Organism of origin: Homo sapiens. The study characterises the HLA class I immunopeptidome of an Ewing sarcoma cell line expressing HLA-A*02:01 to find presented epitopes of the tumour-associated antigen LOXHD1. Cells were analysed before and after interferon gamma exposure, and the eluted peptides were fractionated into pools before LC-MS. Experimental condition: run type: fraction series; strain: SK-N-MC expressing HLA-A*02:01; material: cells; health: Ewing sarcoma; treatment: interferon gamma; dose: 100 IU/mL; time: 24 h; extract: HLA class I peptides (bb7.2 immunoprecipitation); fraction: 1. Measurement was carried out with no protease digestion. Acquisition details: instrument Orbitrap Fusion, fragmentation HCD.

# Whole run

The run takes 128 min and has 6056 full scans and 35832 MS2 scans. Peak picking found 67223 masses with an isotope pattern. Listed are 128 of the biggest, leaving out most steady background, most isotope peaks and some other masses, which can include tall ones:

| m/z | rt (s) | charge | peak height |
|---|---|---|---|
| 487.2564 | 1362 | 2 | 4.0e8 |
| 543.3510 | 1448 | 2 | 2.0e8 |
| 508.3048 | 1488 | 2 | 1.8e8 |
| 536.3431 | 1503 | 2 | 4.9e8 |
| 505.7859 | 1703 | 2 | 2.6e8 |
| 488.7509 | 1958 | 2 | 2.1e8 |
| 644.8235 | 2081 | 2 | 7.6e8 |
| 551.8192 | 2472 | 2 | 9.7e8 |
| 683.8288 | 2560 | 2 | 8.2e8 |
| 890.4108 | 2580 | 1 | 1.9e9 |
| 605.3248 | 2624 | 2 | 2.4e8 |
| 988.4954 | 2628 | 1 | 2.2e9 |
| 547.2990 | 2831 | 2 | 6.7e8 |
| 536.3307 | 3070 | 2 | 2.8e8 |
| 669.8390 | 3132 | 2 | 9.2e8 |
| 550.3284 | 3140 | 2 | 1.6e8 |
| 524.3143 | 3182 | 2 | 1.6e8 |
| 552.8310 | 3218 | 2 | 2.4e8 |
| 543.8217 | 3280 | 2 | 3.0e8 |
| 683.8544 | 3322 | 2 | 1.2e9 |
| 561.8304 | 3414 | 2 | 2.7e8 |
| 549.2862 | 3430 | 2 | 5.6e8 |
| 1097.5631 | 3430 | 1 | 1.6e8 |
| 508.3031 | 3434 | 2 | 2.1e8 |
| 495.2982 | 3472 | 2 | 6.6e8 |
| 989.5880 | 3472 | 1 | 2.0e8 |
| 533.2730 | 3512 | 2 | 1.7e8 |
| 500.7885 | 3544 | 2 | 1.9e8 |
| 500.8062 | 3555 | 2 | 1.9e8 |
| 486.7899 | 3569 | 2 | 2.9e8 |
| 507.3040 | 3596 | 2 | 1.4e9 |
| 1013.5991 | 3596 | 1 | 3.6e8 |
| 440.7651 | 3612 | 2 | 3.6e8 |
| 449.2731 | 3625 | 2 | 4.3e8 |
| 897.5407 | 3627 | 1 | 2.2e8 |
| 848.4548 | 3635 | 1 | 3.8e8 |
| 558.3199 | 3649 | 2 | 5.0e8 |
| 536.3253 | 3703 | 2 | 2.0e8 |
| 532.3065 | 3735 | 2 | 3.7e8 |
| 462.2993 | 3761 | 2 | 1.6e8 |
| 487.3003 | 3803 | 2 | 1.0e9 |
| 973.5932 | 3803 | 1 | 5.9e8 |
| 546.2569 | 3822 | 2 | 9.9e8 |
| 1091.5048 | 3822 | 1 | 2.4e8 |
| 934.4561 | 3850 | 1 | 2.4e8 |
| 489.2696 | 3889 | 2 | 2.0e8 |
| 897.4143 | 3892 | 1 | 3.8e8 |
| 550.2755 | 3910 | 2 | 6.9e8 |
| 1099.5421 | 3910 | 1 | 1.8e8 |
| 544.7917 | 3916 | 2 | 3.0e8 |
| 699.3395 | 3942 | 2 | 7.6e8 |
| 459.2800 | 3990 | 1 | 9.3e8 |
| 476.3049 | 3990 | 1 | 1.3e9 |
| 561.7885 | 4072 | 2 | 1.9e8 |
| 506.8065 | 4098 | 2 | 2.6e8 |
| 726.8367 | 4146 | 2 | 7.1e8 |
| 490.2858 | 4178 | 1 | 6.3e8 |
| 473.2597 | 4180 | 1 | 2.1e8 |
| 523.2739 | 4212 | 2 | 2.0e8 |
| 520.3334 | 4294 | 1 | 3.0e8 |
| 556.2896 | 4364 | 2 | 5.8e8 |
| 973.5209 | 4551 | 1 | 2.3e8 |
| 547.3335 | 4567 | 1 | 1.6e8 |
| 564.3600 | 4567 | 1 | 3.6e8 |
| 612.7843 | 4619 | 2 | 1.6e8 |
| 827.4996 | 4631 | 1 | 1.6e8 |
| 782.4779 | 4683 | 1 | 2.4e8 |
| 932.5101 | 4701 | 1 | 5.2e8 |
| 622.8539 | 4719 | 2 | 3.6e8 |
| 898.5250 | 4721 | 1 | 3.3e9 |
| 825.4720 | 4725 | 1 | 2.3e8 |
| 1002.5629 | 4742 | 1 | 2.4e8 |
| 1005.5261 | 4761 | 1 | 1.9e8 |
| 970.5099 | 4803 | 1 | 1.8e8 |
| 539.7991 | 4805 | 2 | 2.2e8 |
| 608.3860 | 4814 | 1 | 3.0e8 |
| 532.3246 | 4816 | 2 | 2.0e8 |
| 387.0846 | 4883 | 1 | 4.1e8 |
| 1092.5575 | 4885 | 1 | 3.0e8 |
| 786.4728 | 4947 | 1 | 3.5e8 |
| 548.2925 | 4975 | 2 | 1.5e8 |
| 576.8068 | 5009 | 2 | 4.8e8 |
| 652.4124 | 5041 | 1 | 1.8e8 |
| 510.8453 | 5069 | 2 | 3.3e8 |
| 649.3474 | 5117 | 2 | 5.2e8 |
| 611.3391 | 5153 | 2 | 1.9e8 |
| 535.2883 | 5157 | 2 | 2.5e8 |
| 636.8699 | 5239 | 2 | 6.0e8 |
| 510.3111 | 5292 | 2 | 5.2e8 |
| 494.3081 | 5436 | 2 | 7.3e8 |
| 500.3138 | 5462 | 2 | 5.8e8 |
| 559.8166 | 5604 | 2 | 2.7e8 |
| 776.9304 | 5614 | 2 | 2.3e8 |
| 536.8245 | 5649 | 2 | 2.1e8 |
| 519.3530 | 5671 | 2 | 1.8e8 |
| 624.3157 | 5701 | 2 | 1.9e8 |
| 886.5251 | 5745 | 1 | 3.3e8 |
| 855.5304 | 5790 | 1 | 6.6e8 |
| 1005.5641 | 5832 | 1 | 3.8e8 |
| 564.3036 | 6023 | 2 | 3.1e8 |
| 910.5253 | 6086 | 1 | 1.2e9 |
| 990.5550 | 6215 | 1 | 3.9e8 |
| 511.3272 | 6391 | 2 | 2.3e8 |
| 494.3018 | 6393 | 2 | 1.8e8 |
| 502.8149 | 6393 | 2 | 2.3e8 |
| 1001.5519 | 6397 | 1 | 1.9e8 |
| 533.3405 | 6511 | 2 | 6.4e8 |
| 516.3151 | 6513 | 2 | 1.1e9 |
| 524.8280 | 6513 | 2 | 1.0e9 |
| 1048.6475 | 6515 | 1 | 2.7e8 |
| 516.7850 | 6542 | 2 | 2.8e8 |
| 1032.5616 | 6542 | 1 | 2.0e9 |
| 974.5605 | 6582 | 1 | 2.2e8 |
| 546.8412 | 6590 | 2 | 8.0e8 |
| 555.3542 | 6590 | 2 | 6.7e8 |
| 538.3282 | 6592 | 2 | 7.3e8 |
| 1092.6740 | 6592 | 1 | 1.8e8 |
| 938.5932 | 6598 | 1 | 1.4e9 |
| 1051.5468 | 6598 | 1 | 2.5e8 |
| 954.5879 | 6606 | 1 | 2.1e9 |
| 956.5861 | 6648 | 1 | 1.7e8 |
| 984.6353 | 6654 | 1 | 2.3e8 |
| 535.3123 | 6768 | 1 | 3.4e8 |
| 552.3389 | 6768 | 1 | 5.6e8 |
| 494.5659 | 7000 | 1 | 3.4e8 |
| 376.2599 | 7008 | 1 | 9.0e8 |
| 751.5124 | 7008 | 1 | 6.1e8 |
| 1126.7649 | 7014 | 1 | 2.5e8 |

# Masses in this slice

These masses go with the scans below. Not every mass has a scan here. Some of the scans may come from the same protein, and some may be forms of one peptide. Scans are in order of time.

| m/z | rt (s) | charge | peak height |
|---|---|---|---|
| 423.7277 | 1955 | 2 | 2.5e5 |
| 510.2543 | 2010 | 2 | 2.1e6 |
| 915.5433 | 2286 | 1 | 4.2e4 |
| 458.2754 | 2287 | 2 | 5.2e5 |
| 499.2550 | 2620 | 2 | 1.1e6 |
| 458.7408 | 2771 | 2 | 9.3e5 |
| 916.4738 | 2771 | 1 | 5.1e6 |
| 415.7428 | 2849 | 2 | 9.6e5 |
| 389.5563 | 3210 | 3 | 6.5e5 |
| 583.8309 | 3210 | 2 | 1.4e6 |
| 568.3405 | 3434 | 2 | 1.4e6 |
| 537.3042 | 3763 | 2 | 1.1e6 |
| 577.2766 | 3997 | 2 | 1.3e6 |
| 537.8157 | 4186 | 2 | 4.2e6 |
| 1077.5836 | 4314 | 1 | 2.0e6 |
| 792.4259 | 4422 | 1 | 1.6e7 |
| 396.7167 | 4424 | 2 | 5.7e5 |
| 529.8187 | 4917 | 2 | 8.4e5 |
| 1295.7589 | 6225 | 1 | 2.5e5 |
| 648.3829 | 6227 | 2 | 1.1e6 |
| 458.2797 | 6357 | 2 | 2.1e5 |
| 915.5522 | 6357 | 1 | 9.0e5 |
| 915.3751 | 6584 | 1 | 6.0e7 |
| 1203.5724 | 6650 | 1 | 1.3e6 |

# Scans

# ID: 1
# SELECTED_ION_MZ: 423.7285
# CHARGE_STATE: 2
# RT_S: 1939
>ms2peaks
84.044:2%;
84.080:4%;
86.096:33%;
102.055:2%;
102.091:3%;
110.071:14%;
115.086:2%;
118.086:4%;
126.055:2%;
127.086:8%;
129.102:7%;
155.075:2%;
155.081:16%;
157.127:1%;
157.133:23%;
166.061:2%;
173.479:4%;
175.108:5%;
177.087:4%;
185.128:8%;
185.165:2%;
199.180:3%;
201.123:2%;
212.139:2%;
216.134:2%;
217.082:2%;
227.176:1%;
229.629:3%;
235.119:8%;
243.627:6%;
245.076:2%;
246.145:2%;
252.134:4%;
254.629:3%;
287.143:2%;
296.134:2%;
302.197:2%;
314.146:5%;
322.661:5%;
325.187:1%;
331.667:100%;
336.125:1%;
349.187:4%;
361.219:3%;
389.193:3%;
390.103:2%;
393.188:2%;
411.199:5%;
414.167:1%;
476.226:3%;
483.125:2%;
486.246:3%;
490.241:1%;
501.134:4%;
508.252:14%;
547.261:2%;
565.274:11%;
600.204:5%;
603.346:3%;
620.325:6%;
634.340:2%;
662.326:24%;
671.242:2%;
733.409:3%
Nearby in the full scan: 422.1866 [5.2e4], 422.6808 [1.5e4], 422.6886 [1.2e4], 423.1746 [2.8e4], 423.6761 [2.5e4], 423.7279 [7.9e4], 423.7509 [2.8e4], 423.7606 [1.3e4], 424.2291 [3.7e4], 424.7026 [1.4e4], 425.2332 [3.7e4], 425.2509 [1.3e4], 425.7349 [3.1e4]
Proposed sequence: ALPGPPHSA 98%
Protein: Methyltransferase-like protein 27 (METTL27, Q8N6F8)
Fragment matches:
86.096	immonium L/I
110.071	immonium H
127.086	int. PG-CO
155.081	int. PG
157.133	a2
177.087	y2
185.128	b2
235.119	int. PH
252.134	int. PGP
254.629	y5++
296.134	y3-H2O
314.146	y3
322.661	y7-H2O++
331.667	y7++
349.187	int. PGPP
389.193	int. GPPH
393.188	y4-H2O
411.199	y4
486.246	int. PGPPH
490.241	y5-H2O
508.252	y5
547.261	y6-H2O
565.274	y6
662.326	y7

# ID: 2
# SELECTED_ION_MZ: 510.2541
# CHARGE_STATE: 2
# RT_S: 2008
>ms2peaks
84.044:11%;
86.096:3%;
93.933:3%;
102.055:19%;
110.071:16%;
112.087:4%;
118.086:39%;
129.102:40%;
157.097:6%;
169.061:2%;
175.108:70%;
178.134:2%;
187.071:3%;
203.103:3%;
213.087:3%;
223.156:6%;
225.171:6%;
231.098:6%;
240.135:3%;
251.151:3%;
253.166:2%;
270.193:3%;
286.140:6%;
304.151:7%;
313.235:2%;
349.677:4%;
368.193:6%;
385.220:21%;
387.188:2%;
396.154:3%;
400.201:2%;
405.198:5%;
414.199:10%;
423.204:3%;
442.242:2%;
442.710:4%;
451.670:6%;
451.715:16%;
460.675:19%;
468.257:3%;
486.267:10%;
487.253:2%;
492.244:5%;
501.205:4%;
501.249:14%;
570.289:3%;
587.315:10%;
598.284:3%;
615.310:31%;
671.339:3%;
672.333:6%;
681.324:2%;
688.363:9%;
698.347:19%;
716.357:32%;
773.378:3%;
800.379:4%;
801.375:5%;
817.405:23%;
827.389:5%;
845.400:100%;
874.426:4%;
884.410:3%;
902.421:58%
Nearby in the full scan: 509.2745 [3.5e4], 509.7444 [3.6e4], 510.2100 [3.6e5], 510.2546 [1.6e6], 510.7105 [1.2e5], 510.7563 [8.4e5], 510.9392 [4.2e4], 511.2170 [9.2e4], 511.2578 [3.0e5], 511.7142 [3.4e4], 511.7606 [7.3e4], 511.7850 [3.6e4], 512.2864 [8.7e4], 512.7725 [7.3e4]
Proposed sequence: RLDTETEGV 99%
Protein: Cyclin-dependent kinase 2 (CDK2, P24941)
Fragment matches:
84.044	immonium E-H2O
86.096	immonium L/I
102.055	immonium E
112.087	immonium R-NH3
118.086	y1
157.097	y2-H2O
169.061	int. EG-H2O
175.108	y2
187.071	int. EG
203.103	int. TE-CO
213.087	int. TE-H2O
231.098	int. TE
253.166	b2-NH3
270.193	b2
286.140	y3-H2O
304.151	y3
349.677	b6-H2O++
368.193	b3-NH3
385.220	b3
387.188	y4-H2O
405.198	y4
414.199	b7-H2O++
423.204	b7++
442.710	b8-H2O++
451.715	b8++
468.257	b4-H2O
486.267	b4
501.249	precursor-H2O++
587.315	a5
598.284	b5-NH3
615.310	b5
688.363	a6
698.347	b6-H2O
716.357	b6
817.405	a7
827.389	b7-H2O
845.400	b7
874.426	a8
884.410	b8-H2O
902.421	b8

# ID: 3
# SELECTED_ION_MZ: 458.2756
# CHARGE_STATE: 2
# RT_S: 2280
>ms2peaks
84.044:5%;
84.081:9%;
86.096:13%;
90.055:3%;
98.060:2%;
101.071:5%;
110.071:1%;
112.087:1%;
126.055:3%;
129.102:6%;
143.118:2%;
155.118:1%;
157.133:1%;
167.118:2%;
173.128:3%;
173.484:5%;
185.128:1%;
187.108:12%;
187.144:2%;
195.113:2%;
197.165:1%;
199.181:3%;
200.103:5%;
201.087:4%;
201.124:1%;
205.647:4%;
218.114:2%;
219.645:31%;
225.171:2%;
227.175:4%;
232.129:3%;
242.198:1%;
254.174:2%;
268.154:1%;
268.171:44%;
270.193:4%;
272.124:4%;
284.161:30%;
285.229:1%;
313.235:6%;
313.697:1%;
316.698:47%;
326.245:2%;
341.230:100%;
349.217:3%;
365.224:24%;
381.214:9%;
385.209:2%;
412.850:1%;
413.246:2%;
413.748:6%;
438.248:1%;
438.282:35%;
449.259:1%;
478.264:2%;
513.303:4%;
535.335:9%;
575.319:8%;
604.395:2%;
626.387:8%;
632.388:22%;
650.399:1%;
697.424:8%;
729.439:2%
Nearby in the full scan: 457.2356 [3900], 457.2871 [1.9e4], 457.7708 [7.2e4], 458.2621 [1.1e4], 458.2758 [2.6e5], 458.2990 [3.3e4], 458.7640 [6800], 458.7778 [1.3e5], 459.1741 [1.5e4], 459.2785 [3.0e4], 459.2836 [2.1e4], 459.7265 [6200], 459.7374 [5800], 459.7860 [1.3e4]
Proposed sequence: RLAPPPPPA 99%
Protein: Probable fibrosin-1 (FBRS, Q9HAH7)
Fragment matches:
86.096	immonium L/I
90.055	y1
112.087	immonium R-NH3
157.133	int. LA-CO
167.118	int. PP-CO
185.128	int. LA
187.108	y2
195.113	int. PP
219.645	b4++
242.198	a2
268.171	b5++
270.193	b2
284.161	y3
313.235	a3
316.698	b6++
341.230	b3
365.224	b7++
381.214	y4
413.748	b8++
438.282	b4
478.264	y5
535.335	b5
575.319	y6
604.395	a6
632.388	b6
729.439	b7

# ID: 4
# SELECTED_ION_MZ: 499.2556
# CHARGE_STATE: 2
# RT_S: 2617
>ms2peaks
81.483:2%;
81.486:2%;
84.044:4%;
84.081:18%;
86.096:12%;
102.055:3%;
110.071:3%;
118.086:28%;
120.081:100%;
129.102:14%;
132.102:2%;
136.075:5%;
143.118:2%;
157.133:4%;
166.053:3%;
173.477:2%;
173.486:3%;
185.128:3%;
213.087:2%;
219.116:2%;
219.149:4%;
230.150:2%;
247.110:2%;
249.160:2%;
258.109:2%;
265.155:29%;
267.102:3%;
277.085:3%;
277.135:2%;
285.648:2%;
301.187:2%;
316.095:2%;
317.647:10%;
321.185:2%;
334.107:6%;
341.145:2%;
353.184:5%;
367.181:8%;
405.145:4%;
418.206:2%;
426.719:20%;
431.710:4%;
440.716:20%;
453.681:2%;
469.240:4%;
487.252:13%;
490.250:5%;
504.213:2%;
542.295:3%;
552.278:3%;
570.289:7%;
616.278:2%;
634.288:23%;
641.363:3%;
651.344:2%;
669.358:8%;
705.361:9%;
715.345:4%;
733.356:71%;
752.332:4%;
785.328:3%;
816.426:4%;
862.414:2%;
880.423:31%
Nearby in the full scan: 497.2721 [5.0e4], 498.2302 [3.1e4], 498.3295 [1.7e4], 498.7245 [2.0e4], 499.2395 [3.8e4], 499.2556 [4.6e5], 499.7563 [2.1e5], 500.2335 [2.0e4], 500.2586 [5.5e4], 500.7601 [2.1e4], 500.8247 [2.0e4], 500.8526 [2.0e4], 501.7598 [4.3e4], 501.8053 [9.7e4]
Proposed sequence: KTAGEM[Oxidation]VFV 99%
Protein: BTB/POZ domain-containing protein 10 (BTBD10, Q9BSF8)
Fragment matches:
84.044	immonium E-H2O
84.081	immonium K-NH3
102.055	immonium E
118.086	y1
120.081	immonium F
219.116	int. M[Oxidation]V-CO
230.150	b2
247.110	int. M[Oxidation]V
258.109	int. AGE
265.155	y2
277.085	int. EM[Oxidation]
301.187	b3
316.095	int. GEM[Oxidation]-H2O
317.647	b6++
334.107	int. GEM[Oxidation]
367.181	b7++
405.145	int. AGEM[Oxidation]
431.710	b8-H2O++
440.716	b8++
469.240	b5-H2O
487.252	b5
490.250	precursor-H2O++
570.289	b6-CH4SO
616.278	b6-H2O
634.288	b6
669.358	b7-CH4SO
705.361	a7
715.345	b7-H2O
733.356	b7
816.426	b8-CH4SO
862.414	b8-H2O
880.423	b8

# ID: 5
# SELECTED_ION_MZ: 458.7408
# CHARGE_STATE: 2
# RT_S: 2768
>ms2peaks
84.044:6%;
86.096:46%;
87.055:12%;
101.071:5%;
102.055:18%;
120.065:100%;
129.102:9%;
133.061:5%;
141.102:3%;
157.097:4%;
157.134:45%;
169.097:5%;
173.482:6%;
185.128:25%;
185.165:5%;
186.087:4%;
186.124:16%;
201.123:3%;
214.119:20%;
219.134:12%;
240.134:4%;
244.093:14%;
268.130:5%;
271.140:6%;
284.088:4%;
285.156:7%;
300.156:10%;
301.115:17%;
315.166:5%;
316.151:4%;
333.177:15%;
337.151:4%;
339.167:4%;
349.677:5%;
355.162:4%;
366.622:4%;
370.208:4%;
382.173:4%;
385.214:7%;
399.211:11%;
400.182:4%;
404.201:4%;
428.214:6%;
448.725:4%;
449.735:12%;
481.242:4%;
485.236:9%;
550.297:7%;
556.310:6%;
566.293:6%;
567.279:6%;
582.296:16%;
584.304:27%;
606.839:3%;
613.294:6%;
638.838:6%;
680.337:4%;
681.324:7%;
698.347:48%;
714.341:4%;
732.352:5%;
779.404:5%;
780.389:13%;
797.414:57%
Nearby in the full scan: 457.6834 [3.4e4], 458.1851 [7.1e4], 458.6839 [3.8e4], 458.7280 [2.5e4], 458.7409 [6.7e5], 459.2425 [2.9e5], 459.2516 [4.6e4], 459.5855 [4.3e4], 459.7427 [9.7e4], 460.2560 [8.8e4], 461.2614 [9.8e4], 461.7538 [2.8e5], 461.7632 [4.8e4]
Proposed sequence: ALDQGVNVT 99%
Protein: Ribonuclease H2 subunit A (RNASEH2A, O75792)
Fragment matches:
84.044	immonium Q-NH3
86.096	immonium L/I
87.055	immonium N
101.071	immonium Q
102.055	y1-H2O
120.065	y1
129.102	int. GV-CO
157.097	int. GV
157.134	a2
185.128	b2
186.087	int. QG
186.124	int. VN-CO
201.123	y2-H2O
214.119	int. VN
219.134	y2
244.093	int. DQ
271.140	int. GVN
285.156	int. QGV
300.156	b3
301.115	int. DQG
315.166	y3-H2O
316.151	y3-NH3
333.177	y3
370.208	int. GVNV
400.182	int. DQGV
428.214	b4
449.735	precursor-H2O++
485.236	b5
556.310	a6
566.293	b6-H2O
567.279	b6-NH3
584.304	b6
680.337	b7-H2O
681.324	b7-NH3
698.347	b7
714.341	y7-H2O
732.352	y7
779.404	b8-H2O
780.389	b8-NH3
797.414	b8

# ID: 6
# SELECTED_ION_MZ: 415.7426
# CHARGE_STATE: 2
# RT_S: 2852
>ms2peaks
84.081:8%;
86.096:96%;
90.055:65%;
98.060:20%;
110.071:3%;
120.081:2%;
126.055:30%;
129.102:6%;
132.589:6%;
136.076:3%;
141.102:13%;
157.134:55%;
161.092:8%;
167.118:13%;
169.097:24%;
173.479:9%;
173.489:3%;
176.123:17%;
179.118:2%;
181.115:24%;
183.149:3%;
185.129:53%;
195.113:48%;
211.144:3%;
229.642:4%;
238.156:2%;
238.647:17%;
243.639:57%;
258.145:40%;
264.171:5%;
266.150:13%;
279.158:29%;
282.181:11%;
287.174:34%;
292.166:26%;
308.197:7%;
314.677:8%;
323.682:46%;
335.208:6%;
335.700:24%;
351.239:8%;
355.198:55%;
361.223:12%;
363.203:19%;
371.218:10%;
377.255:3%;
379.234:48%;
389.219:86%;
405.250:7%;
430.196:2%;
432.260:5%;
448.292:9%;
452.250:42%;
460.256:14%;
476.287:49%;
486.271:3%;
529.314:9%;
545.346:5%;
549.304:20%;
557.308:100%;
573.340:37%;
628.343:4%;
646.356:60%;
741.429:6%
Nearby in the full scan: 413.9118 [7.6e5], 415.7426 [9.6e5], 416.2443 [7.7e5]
Proposed sequence: ALPPPPPAA 50% / LAPPPPPAA 30% / PALPPPPAA 5%
More than one peptide fits the precursor and some of the fragments.
Fragment matches (top candidate):
86.096	immonium L/I
90.055	y1
141.102	int. PA-CO
157.134	a2
161.092	y2
167.118	b2-H2O
169.097	int. PA
183.149	int. LP-CO
185.129	b2
195.113	int. PP
211.144	int. LP
258.145	y3
264.171	b3-H2O
266.150	int. PPA
282.181	b3
292.166	int. PPP
308.197	int. LPP
351.239	a4
355.198	y4
361.223	b4-H2O
363.203	int. PPPA
379.234	b4
389.219	int. PPPP
405.250	int. LPPP
448.292	a5
452.250	y5
460.256	int. PPPPA
476.287	b5
486.271	int. PPPPP
545.346	a6
549.304	y6
557.308	int. PPPPPA
573.340	b6
646.356	y7
741.429	b8

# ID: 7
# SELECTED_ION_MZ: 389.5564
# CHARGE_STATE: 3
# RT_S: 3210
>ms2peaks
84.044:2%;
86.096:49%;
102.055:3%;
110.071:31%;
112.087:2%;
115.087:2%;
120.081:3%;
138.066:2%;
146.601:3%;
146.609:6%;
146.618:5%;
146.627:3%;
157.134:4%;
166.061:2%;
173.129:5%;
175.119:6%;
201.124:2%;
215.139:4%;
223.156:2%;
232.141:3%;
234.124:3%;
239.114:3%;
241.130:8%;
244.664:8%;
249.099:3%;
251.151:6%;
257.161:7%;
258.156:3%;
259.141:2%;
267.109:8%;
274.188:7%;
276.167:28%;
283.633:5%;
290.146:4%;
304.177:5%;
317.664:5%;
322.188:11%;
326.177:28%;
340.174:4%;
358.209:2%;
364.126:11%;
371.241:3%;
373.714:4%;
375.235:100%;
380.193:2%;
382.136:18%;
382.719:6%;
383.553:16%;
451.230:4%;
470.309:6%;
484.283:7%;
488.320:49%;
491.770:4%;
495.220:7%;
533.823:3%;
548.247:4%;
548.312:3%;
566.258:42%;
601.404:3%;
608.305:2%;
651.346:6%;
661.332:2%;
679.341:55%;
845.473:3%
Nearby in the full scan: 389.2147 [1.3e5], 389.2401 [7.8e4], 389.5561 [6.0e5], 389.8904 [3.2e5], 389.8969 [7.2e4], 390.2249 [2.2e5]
Proposed sequence: ALHEDLLTRV 99%
Protein: FHF complex subunit HOOK-interacting protein 1B (FHIP1B, Q8N612)
Fragment matches:
84.044	immonium E-H2O
86.096	immonium L/I
102.055	immonium E
110.071	immonium H
112.087	immonium R-NH3
157.134	a2
215.139	int. LT
223.156	int. LH-CO
239.114	int. HE-CO
244.664	y4++
249.099	int. HE-H2O
251.151	int. LH
257.161	y2-NH3
258.156	int. TR
267.109	int. HE
274.188	y2
283.633	b5++
304.177	b3-H2O
322.188	b3
340.174	b6++
358.209	y3-NH3
364.126	int. HED-H2O
371.241	int. LTR
375.235	y3
380.193	int. LHE
382.136	int. HED
383.553	precursor-H2O+++
451.230	b4
470.309	y4-H2O
488.320	y4
491.770	y8++
495.220	int. LHED
548.247	b5-H2O
548.312	y9++
566.258	b5
601.404	y5
651.346	a6
661.332	b6-H2O
679.341	b6
845.473	y7

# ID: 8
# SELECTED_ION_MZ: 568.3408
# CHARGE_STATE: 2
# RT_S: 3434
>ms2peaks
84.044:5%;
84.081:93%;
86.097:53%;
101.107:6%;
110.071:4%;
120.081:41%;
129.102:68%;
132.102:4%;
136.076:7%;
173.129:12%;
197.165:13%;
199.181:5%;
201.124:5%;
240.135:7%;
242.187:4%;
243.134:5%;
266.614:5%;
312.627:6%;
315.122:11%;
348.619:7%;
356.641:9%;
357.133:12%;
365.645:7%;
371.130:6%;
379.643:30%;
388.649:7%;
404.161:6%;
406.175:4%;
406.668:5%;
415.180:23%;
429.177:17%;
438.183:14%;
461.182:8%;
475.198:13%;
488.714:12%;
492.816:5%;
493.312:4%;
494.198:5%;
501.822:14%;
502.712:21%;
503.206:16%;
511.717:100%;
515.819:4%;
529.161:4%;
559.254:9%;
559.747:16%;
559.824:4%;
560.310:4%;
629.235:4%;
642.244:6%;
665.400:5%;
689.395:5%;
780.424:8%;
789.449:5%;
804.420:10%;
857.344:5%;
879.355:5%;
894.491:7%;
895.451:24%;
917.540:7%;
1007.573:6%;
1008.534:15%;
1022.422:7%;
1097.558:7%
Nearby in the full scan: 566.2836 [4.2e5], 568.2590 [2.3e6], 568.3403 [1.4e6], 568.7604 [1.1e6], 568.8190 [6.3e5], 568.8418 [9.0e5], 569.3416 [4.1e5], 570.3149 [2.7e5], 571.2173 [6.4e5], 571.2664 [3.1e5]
Proposed sequence: KLLEKAFSIS 90%
Protein: Cytochrome P450 7B1 (CYP7B1, O75881)
Fragment matches:
84.044	immonium E-H2O
84.081	immonium K-NH3
86.097	immonium L/I
101.107	a1
120.081	immonium F
201.124	y2-H2O
242.187	b2
515.819	b9++
559.824	precursor-NH3++
894.491	y8
917.540	b8
1007.573	y9
Probably co-isolated: KIDDTIRYL (2+), giving y1 132.102, y5 665.400, y6 780.424, y7 895.451, y8 1008.534

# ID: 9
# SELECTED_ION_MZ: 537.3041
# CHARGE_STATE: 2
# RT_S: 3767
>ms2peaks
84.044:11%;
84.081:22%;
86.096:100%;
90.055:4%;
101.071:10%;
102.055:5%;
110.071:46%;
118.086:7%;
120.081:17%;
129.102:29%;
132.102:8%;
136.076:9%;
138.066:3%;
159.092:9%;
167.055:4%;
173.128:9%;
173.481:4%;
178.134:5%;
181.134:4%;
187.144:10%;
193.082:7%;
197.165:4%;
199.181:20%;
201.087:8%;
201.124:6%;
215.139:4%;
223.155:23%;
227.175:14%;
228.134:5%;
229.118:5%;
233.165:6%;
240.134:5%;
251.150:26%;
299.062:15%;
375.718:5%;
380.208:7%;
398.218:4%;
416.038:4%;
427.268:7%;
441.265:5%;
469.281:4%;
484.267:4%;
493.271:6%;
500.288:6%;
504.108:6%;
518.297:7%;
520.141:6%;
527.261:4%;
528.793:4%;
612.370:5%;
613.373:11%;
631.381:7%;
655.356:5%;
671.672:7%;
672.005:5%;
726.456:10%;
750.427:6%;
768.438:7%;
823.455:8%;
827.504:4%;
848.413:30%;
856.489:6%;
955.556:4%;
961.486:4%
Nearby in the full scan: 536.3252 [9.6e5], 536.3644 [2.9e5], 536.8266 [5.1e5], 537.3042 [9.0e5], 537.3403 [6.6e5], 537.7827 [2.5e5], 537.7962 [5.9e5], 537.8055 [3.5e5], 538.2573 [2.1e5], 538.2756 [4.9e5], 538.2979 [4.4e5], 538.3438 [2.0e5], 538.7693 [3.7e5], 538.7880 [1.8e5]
Proposed sequence: HLFEKLISS 99%
Protein: Fanconi anemia group C protein (FANCC, Q00597)
Fragment matches:
84.044	immonium E-H2O
84.081	immonium K-NH3
86.096	immonium L/I
102.055	immonium E
110.071	immonium H
120.081	immonium F
173.128	int. IS-CO
193.082	y2
199.181	int. LI-CO
201.124	int. IS
223.155	a2
227.175	int. LI
251.150	b2
375.718	b6-H2O++
380.208	b3-H2O
398.218	b3
441.265	b7++
518.297	int. LFEK
527.261	b4
528.793	precursor-NH3++
655.356	b5
750.427	b6-H2O
768.438	b6
823.455	y7

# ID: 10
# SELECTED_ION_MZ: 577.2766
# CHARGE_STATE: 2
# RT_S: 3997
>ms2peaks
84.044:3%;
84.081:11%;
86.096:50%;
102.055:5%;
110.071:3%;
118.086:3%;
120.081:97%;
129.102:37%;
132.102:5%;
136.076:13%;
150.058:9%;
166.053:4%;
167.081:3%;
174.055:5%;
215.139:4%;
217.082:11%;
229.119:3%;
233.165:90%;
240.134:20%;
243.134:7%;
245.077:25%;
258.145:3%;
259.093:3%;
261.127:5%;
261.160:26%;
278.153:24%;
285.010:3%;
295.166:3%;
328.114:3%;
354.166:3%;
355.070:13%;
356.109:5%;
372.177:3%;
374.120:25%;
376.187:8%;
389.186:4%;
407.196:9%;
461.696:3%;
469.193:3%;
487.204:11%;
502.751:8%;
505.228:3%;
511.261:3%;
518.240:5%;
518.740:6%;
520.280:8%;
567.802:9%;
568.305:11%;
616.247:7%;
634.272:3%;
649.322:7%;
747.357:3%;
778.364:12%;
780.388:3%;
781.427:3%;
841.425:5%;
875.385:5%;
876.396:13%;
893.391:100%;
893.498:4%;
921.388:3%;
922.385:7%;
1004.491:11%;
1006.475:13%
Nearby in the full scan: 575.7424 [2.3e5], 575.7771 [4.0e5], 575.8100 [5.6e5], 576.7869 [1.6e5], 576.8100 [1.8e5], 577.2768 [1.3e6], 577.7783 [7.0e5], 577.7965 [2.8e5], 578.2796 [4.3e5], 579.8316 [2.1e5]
Proposed sequence: FIDEELEKM 99%
Protein: Histone-lysine N-methyltransferase SETDB1 (SETDB1, Q15047)
Fragment matches:
84.044	immonium E-H2O
84.081	immonium K-NH3
86.096	immonium L/I
102.055	immonium E
120.081	immonium F
150.058	y1
215.139	int. EL-CO
217.082	int. DE-CO
229.119	int. ID
233.165	a2
240.134	int. EK-H2O
243.134	int. EL
245.077	int. DE
258.145	int. EK
259.093	int. EE
261.127	y2-NH3
261.160	b2
278.153	y2
354.166	int. EEL-H2O
356.109	int. DEE-H2O
372.177	int. EEL
374.120	int. DEE
376.187	b3
389.186	y3-H2O
407.196	y3
487.204	int. IDEE
502.751	b8++
505.228	b4
520.280	y4
634.272	b5
649.322	y5
747.357	b6
778.364	y6
875.385	y7-H2O
876.396	b7
893.391	y7
1004.491	b8
1006.475	y8

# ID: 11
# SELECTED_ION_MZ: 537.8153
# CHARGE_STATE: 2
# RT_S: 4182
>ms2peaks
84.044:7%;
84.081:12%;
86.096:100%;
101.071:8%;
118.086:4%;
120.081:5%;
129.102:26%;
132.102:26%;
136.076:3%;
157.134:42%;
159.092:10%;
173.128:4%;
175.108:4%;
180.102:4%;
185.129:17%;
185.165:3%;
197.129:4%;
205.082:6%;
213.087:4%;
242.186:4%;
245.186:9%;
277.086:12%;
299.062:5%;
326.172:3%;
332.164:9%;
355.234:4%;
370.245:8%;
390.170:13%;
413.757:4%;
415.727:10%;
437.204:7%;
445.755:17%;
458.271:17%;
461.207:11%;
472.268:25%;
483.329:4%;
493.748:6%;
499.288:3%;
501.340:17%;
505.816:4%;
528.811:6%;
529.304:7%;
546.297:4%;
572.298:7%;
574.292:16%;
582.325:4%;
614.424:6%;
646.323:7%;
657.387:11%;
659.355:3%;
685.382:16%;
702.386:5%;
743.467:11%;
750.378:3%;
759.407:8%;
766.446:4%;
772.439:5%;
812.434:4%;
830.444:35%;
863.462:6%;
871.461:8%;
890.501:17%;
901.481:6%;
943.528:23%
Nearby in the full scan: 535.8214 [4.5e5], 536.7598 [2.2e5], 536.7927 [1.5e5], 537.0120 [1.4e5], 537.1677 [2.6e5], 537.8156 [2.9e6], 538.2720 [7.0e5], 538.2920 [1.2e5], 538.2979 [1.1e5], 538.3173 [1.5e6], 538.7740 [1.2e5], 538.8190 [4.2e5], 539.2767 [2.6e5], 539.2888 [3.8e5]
Proposed sequence: ALM[Oxidation]EIKQLL 99%
Protein: Cytochrome P450 7B1 (CYP7B1, O75881)
Fragment matches:
84.044	immonium E-H2O
84.081	immonium K-NH3
86.096	immonium L/I
101.071	immonium Q
132.102	y1
157.134	a2
185.129	b2
242.186	int. IK
245.186	y2
277.086	int. M[Oxidation]E
332.164	b3
355.234	y3-H2O
370.245	int. IKQ
390.170	int. LM[Oxidation]E
413.757	y7-CH4SO++
415.727	b7++
445.755	y7++
461.207	b4
472.268	b8++
483.329	y4-H2O
499.288	int. EIKQ
501.340	y4
505.816	precursor-CH4SO++
528.811	precursor-H2O++
529.304	precursor-NH3++
546.297	a5
574.292	b5
614.424	y5
702.386	b6
743.467	y6
766.446	b7-CH4SO
812.434	b7-H2O
830.444	b7
890.501	y7
943.528	b8

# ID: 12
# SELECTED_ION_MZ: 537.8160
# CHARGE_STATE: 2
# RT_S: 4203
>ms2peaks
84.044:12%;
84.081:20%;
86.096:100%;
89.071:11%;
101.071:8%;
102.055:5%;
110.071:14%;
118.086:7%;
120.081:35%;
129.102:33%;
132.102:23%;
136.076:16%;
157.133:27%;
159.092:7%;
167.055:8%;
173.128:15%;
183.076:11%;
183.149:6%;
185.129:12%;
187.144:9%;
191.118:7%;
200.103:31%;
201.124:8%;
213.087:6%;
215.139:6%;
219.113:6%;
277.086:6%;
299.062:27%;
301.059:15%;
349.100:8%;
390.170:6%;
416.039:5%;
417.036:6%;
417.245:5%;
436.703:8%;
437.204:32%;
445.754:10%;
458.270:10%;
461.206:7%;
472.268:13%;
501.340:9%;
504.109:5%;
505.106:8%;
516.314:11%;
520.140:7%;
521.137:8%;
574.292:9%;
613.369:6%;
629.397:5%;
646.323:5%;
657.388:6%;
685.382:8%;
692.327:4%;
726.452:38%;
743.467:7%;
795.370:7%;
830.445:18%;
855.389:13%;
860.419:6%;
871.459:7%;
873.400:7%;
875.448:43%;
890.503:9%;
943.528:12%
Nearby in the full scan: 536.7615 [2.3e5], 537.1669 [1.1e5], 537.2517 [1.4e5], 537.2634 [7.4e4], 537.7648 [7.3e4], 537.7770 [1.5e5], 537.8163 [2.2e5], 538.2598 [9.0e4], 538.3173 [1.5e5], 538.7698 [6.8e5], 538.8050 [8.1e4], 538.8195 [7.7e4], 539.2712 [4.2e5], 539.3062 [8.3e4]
Same precursor as scan 11 and at about the same time. Recurring here: scan 11's b7, b8, b8++, y1, y4, y6, y7 and y7++.
Proposed sequence: ALM[Oxidation]EIKQLL 99%
Protein: Cytochrome P450 7B1 (CYP7B1, O75881)
Fragment matches:
84.044	immonium E-H2O
84.081	immonium K-NH3
86.096	immonium L/I
101.071	immonium Q
102.055	immonium E
132.102	y1
157.133	a2
185.129	b2
390.170	int. LM[Oxidation]E
445.754	y7++
461.206	b4
472.268	b8++
501.340	y4
574.292	b5
743.467	y6
830.445	b7
890.503	y7
943.528	b8

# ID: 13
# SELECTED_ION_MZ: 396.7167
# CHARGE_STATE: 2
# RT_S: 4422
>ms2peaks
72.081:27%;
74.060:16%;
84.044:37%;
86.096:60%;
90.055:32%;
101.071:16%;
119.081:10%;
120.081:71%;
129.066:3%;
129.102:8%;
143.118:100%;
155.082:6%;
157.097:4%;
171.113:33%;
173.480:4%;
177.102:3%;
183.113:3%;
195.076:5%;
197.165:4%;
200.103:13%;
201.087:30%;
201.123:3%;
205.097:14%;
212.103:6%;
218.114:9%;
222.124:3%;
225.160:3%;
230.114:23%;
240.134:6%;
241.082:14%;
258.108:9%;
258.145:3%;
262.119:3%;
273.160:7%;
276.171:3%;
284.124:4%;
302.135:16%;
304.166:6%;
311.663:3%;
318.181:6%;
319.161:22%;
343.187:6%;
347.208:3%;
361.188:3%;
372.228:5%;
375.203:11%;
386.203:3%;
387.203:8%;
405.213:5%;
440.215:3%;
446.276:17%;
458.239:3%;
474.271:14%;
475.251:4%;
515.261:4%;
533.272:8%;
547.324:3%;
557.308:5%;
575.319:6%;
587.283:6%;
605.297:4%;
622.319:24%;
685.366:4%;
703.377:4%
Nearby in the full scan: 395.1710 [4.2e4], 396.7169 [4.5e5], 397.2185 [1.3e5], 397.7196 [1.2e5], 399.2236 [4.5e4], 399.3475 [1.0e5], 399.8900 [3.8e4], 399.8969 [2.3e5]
Proposed sequence: GLFGVTQA 99%
Protein: Nuclear pore complex protein Nup98-Nup96 (NUP98, P52948)
Fragment matches:
72.081	immonium V
74.060	immonium T
84.044	immonium Q-NH3
86.096	immonium L/I
90.055	y1
101.071	immonium Q
120.081	immonium F
129.102	int. GV-CO
143.118	a2
157.097	int. GV
171.113	b2
177.102	int. FG-CO
183.113	int. VT-H2O
200.103	y2-H2O
201.087	y2-NH3
201.123	int. VT
205.097	int. FG
212.103	int. TQ-H2O
218.114	y2
230.114	int. TQ
240.134	int. GVT-H2O
258.145	int. GVT
302.135	y3-NH3
304.166	int. FGV
318.181	b3
319.161	y3
347.208	a4
375.203	b4
386.203	int. GVTQ
405.213	int. FGVT
446.276	a5
474.271	b5
475.251	y5
547.324	a6
557.308	b6-H2O
575.319	b6
605.297	y6-NH3
622.319	y6
685.366	b7-H2O
703.377	b7

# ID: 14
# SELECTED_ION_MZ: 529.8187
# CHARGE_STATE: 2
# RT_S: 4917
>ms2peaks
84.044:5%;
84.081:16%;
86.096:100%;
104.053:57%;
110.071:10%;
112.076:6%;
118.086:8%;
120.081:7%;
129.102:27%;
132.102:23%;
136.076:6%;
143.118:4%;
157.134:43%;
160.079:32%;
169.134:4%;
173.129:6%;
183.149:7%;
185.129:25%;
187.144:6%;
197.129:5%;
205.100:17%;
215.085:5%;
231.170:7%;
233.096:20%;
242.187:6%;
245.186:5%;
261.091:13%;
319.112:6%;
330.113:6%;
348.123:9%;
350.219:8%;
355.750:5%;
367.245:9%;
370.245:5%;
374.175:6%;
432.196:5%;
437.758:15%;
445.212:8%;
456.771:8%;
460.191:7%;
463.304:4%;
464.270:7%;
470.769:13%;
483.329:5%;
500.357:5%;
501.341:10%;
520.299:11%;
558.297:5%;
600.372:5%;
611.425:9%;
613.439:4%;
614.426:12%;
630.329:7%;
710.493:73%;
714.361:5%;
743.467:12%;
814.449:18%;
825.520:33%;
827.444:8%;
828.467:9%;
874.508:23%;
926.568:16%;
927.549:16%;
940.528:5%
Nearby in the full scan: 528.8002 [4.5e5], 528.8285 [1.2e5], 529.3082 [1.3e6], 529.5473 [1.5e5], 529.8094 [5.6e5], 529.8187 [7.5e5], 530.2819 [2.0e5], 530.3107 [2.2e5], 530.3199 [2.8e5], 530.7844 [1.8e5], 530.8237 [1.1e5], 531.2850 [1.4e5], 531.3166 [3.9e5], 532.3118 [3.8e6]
Against scan 11, the neutral mass is about 15.99 Da lighter. The peaks in common include scan 11's b2, y1, y2, y4, y5 and y6. Moved by the same mass, divided by the ion's charge: scan 11's b4 to 445.212, b5 to 558.297, b7 to 814.449, b8++ to 464.270, y7 to 874.508.
Proposed sequence: ALMEIKQLL 99%
Protein: Cytochrome P450 7B1 (CYP7B1, O75881)
Fragment matches:
84.044	immonium E-H2O
84.081	immonium K-NH3
86.096	immonium L/I
104.053	immonium M
132.102	y1
157.134	a2
185.129	b2
242.187	int. IK
245.186	y2
261.091	int. ME
370.245	int. IKQ
374.175	int. LME
437.758	y7++
445.212	b4
464.270	b8++
483.329	y4-H2O
501.341	y4
558.297	b5
614.426	y5
743.467	y6
814.449	b7
874.508	y7
Probably co-isolated: MTDPIRILV (2+), giving y1 118.086, y2 231.170, b2 233.096, b3 348.123, y4 500.357, y5 613.439, y6 710.493, b6 714.361, y7 825.520, b7 827.444, y8 926.568, b8 940.528

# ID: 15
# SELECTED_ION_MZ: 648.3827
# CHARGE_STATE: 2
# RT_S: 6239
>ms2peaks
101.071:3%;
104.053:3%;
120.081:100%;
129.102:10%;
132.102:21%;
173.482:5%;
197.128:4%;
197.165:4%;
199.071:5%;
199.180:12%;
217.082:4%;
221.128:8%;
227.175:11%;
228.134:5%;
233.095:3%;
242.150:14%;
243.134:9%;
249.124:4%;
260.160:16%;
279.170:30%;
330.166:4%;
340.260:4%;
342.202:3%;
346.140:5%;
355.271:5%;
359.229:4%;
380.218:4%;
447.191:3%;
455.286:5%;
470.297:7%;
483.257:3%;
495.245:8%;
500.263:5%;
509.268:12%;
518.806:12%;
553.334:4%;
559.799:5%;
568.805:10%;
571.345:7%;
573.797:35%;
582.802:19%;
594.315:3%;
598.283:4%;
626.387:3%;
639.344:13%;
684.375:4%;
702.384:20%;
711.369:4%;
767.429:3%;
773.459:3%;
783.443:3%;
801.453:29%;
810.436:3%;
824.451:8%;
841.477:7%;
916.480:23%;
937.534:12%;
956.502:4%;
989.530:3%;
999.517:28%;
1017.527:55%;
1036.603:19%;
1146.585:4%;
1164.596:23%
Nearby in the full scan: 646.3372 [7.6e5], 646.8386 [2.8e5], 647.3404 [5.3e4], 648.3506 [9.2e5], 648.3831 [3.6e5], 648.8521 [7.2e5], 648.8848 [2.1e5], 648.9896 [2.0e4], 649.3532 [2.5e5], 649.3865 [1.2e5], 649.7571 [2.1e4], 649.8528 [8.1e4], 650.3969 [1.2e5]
Proposed sequence: IIIDPSQGLVQL 99%
Protein: Transcription factor Sp4 (SP4, Q02446)
Fragment matches:
101.071	immonium Q
132.102	y1
199.180	a2
227.175	b2
242.150	y2-H2O
243.134	y2-NH3
260.160	y2
340.260	b3
342.202	y3-NH3
359.229	y3
455.286	b4
767.429	b7
824.451	b8
841.477	y8
937.534	b9
956.502	y9
1036.603	b10
Probably co-isolated: KLLDTMVDTFL (2+), giving y2 279.170, b3 355.271, y3 380.218, b4 470.297, y4 495.245, b5 571.345, y5 594.315, b6 702.384, b7 801.453, b8 916.480, b9 1017.527, b10 1164.596

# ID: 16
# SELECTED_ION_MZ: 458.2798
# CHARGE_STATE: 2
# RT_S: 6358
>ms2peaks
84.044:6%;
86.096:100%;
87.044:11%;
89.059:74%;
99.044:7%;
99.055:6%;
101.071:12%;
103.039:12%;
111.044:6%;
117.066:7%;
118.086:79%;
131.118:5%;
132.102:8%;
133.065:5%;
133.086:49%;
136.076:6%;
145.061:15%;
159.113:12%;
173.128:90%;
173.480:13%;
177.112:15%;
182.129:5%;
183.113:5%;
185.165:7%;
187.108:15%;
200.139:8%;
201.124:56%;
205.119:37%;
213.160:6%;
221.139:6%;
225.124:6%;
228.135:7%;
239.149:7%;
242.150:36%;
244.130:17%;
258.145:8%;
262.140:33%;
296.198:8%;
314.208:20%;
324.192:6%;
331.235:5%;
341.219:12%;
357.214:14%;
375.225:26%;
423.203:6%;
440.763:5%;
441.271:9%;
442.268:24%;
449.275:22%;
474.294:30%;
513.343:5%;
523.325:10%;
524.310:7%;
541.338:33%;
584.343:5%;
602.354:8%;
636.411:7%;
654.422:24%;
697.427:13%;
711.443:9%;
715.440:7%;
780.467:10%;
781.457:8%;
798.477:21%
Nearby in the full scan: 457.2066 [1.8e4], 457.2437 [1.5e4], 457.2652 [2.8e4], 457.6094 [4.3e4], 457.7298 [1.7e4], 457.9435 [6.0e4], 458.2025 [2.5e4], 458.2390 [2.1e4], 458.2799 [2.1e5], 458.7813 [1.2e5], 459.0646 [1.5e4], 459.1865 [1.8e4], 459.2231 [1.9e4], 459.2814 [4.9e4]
Proposed sequence: SLLQVLGSV 99%
Protein: FHF complex subunit HOOK-interacting protein 1B (FHIP1B, Q8N612)
Fragment matches:
84.044	immonium Q-NH3
86.096	immonium L/I
101.071	immonium Q
117.066	int. GS-CO
118.086	y1
145.061	int. GS
173.128	a2
183.113	b2-H2O
185.165	int. VL-CO
187.108	y2-H2O
200.139	int. QV-CO
201.124	b2
205.119	y2
213.160	int. VL
228.135	int. QV
242.150	int. LQ
244.130	y3-H2O
258.145	int. LGS
262.140	y3
296.198	b3-H2O
314.208	b3
341.219	int. LQV
357.214	y4-H2O
375.225	y4
442.268	b4
449.275	precursor-H2O++
474.294	y5
513.343	a5
523.325	b5-H2O
524.310	b5-NH3
541.338	b5
584.343	y6-H2O
602.354	y6
636.411	b6-H2O
654.422	b6
697.427	y7-H2O
711.443	b7
715.440	y7
780.467	b8-H2O
781.457	b8-NH3
798.477	b8

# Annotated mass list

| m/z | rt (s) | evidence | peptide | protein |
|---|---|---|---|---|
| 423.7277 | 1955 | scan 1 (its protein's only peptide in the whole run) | ALPGPPHSA | METTL27 (rests on one peptide) |
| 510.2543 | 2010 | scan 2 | RLDTETEGV | CDK2 |
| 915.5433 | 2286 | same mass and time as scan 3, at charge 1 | RLAPPPPPA | FBRS |
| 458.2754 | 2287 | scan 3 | RLAPPPPPA | FBRS |
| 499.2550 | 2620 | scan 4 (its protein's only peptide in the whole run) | KTAGEM[Oxidation]VFV | BTBD10 (rests on one peptide) |
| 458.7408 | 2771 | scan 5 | ALDQGVNVT | RNASEH2A |
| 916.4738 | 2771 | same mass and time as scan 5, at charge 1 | ALDQGVNVT | RNASEH2A |
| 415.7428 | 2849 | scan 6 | ALPPPPPAA (uncertain) | - |
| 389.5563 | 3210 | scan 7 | ALHEDLLTRV | FHIP1B |
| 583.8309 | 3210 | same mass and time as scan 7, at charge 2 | ALHEDLLTRV | FHIP1B |
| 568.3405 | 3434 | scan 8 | KLLEKAFSIS | CYP7B1 |
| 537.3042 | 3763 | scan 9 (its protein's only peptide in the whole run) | HLFEKLISS | FANCC (rests on one peptide) |
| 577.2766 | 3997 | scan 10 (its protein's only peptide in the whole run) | FIDEELEKM | SETDB1 (rests on one peptide) |
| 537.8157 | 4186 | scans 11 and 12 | ALM[Oxidation]EIKQLL | CYP7B1 |
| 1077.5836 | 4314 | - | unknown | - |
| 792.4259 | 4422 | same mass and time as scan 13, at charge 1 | GLFGVTQA | NUP98 |
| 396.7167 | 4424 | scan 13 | GLFGVTQA | NUP98 |
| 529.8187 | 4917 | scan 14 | ALMEIKQLL | CYP7B1 |
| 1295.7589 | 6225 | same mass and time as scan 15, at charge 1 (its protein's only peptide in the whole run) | IIIDPSQGLVQL | SP4 (rests on one peptide) |
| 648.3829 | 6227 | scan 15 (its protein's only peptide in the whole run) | IIIDPSQGLVQL | SP4 (rests on one peptide) |
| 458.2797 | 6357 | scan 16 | SLLQVLGSV | FHIP1B |
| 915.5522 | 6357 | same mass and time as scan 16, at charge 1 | SLLQVLGSV | FHIP1B |
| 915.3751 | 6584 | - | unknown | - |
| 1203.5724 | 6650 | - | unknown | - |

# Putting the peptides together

- Scans 7 and 16: 2 peptides of FHF complex subunit HOOK-interacting protein 1B (FHIP1B, Q8N612). These scans cover residues 100-109 and 795-803 of its 972 residues.
- Scans 8, 11, 12 and 14: 2 peptides of Cytochrome P450 7B1 (CYP7B1, O75881). These scans cover residues 117-126 and 455-463 of its 506 residues.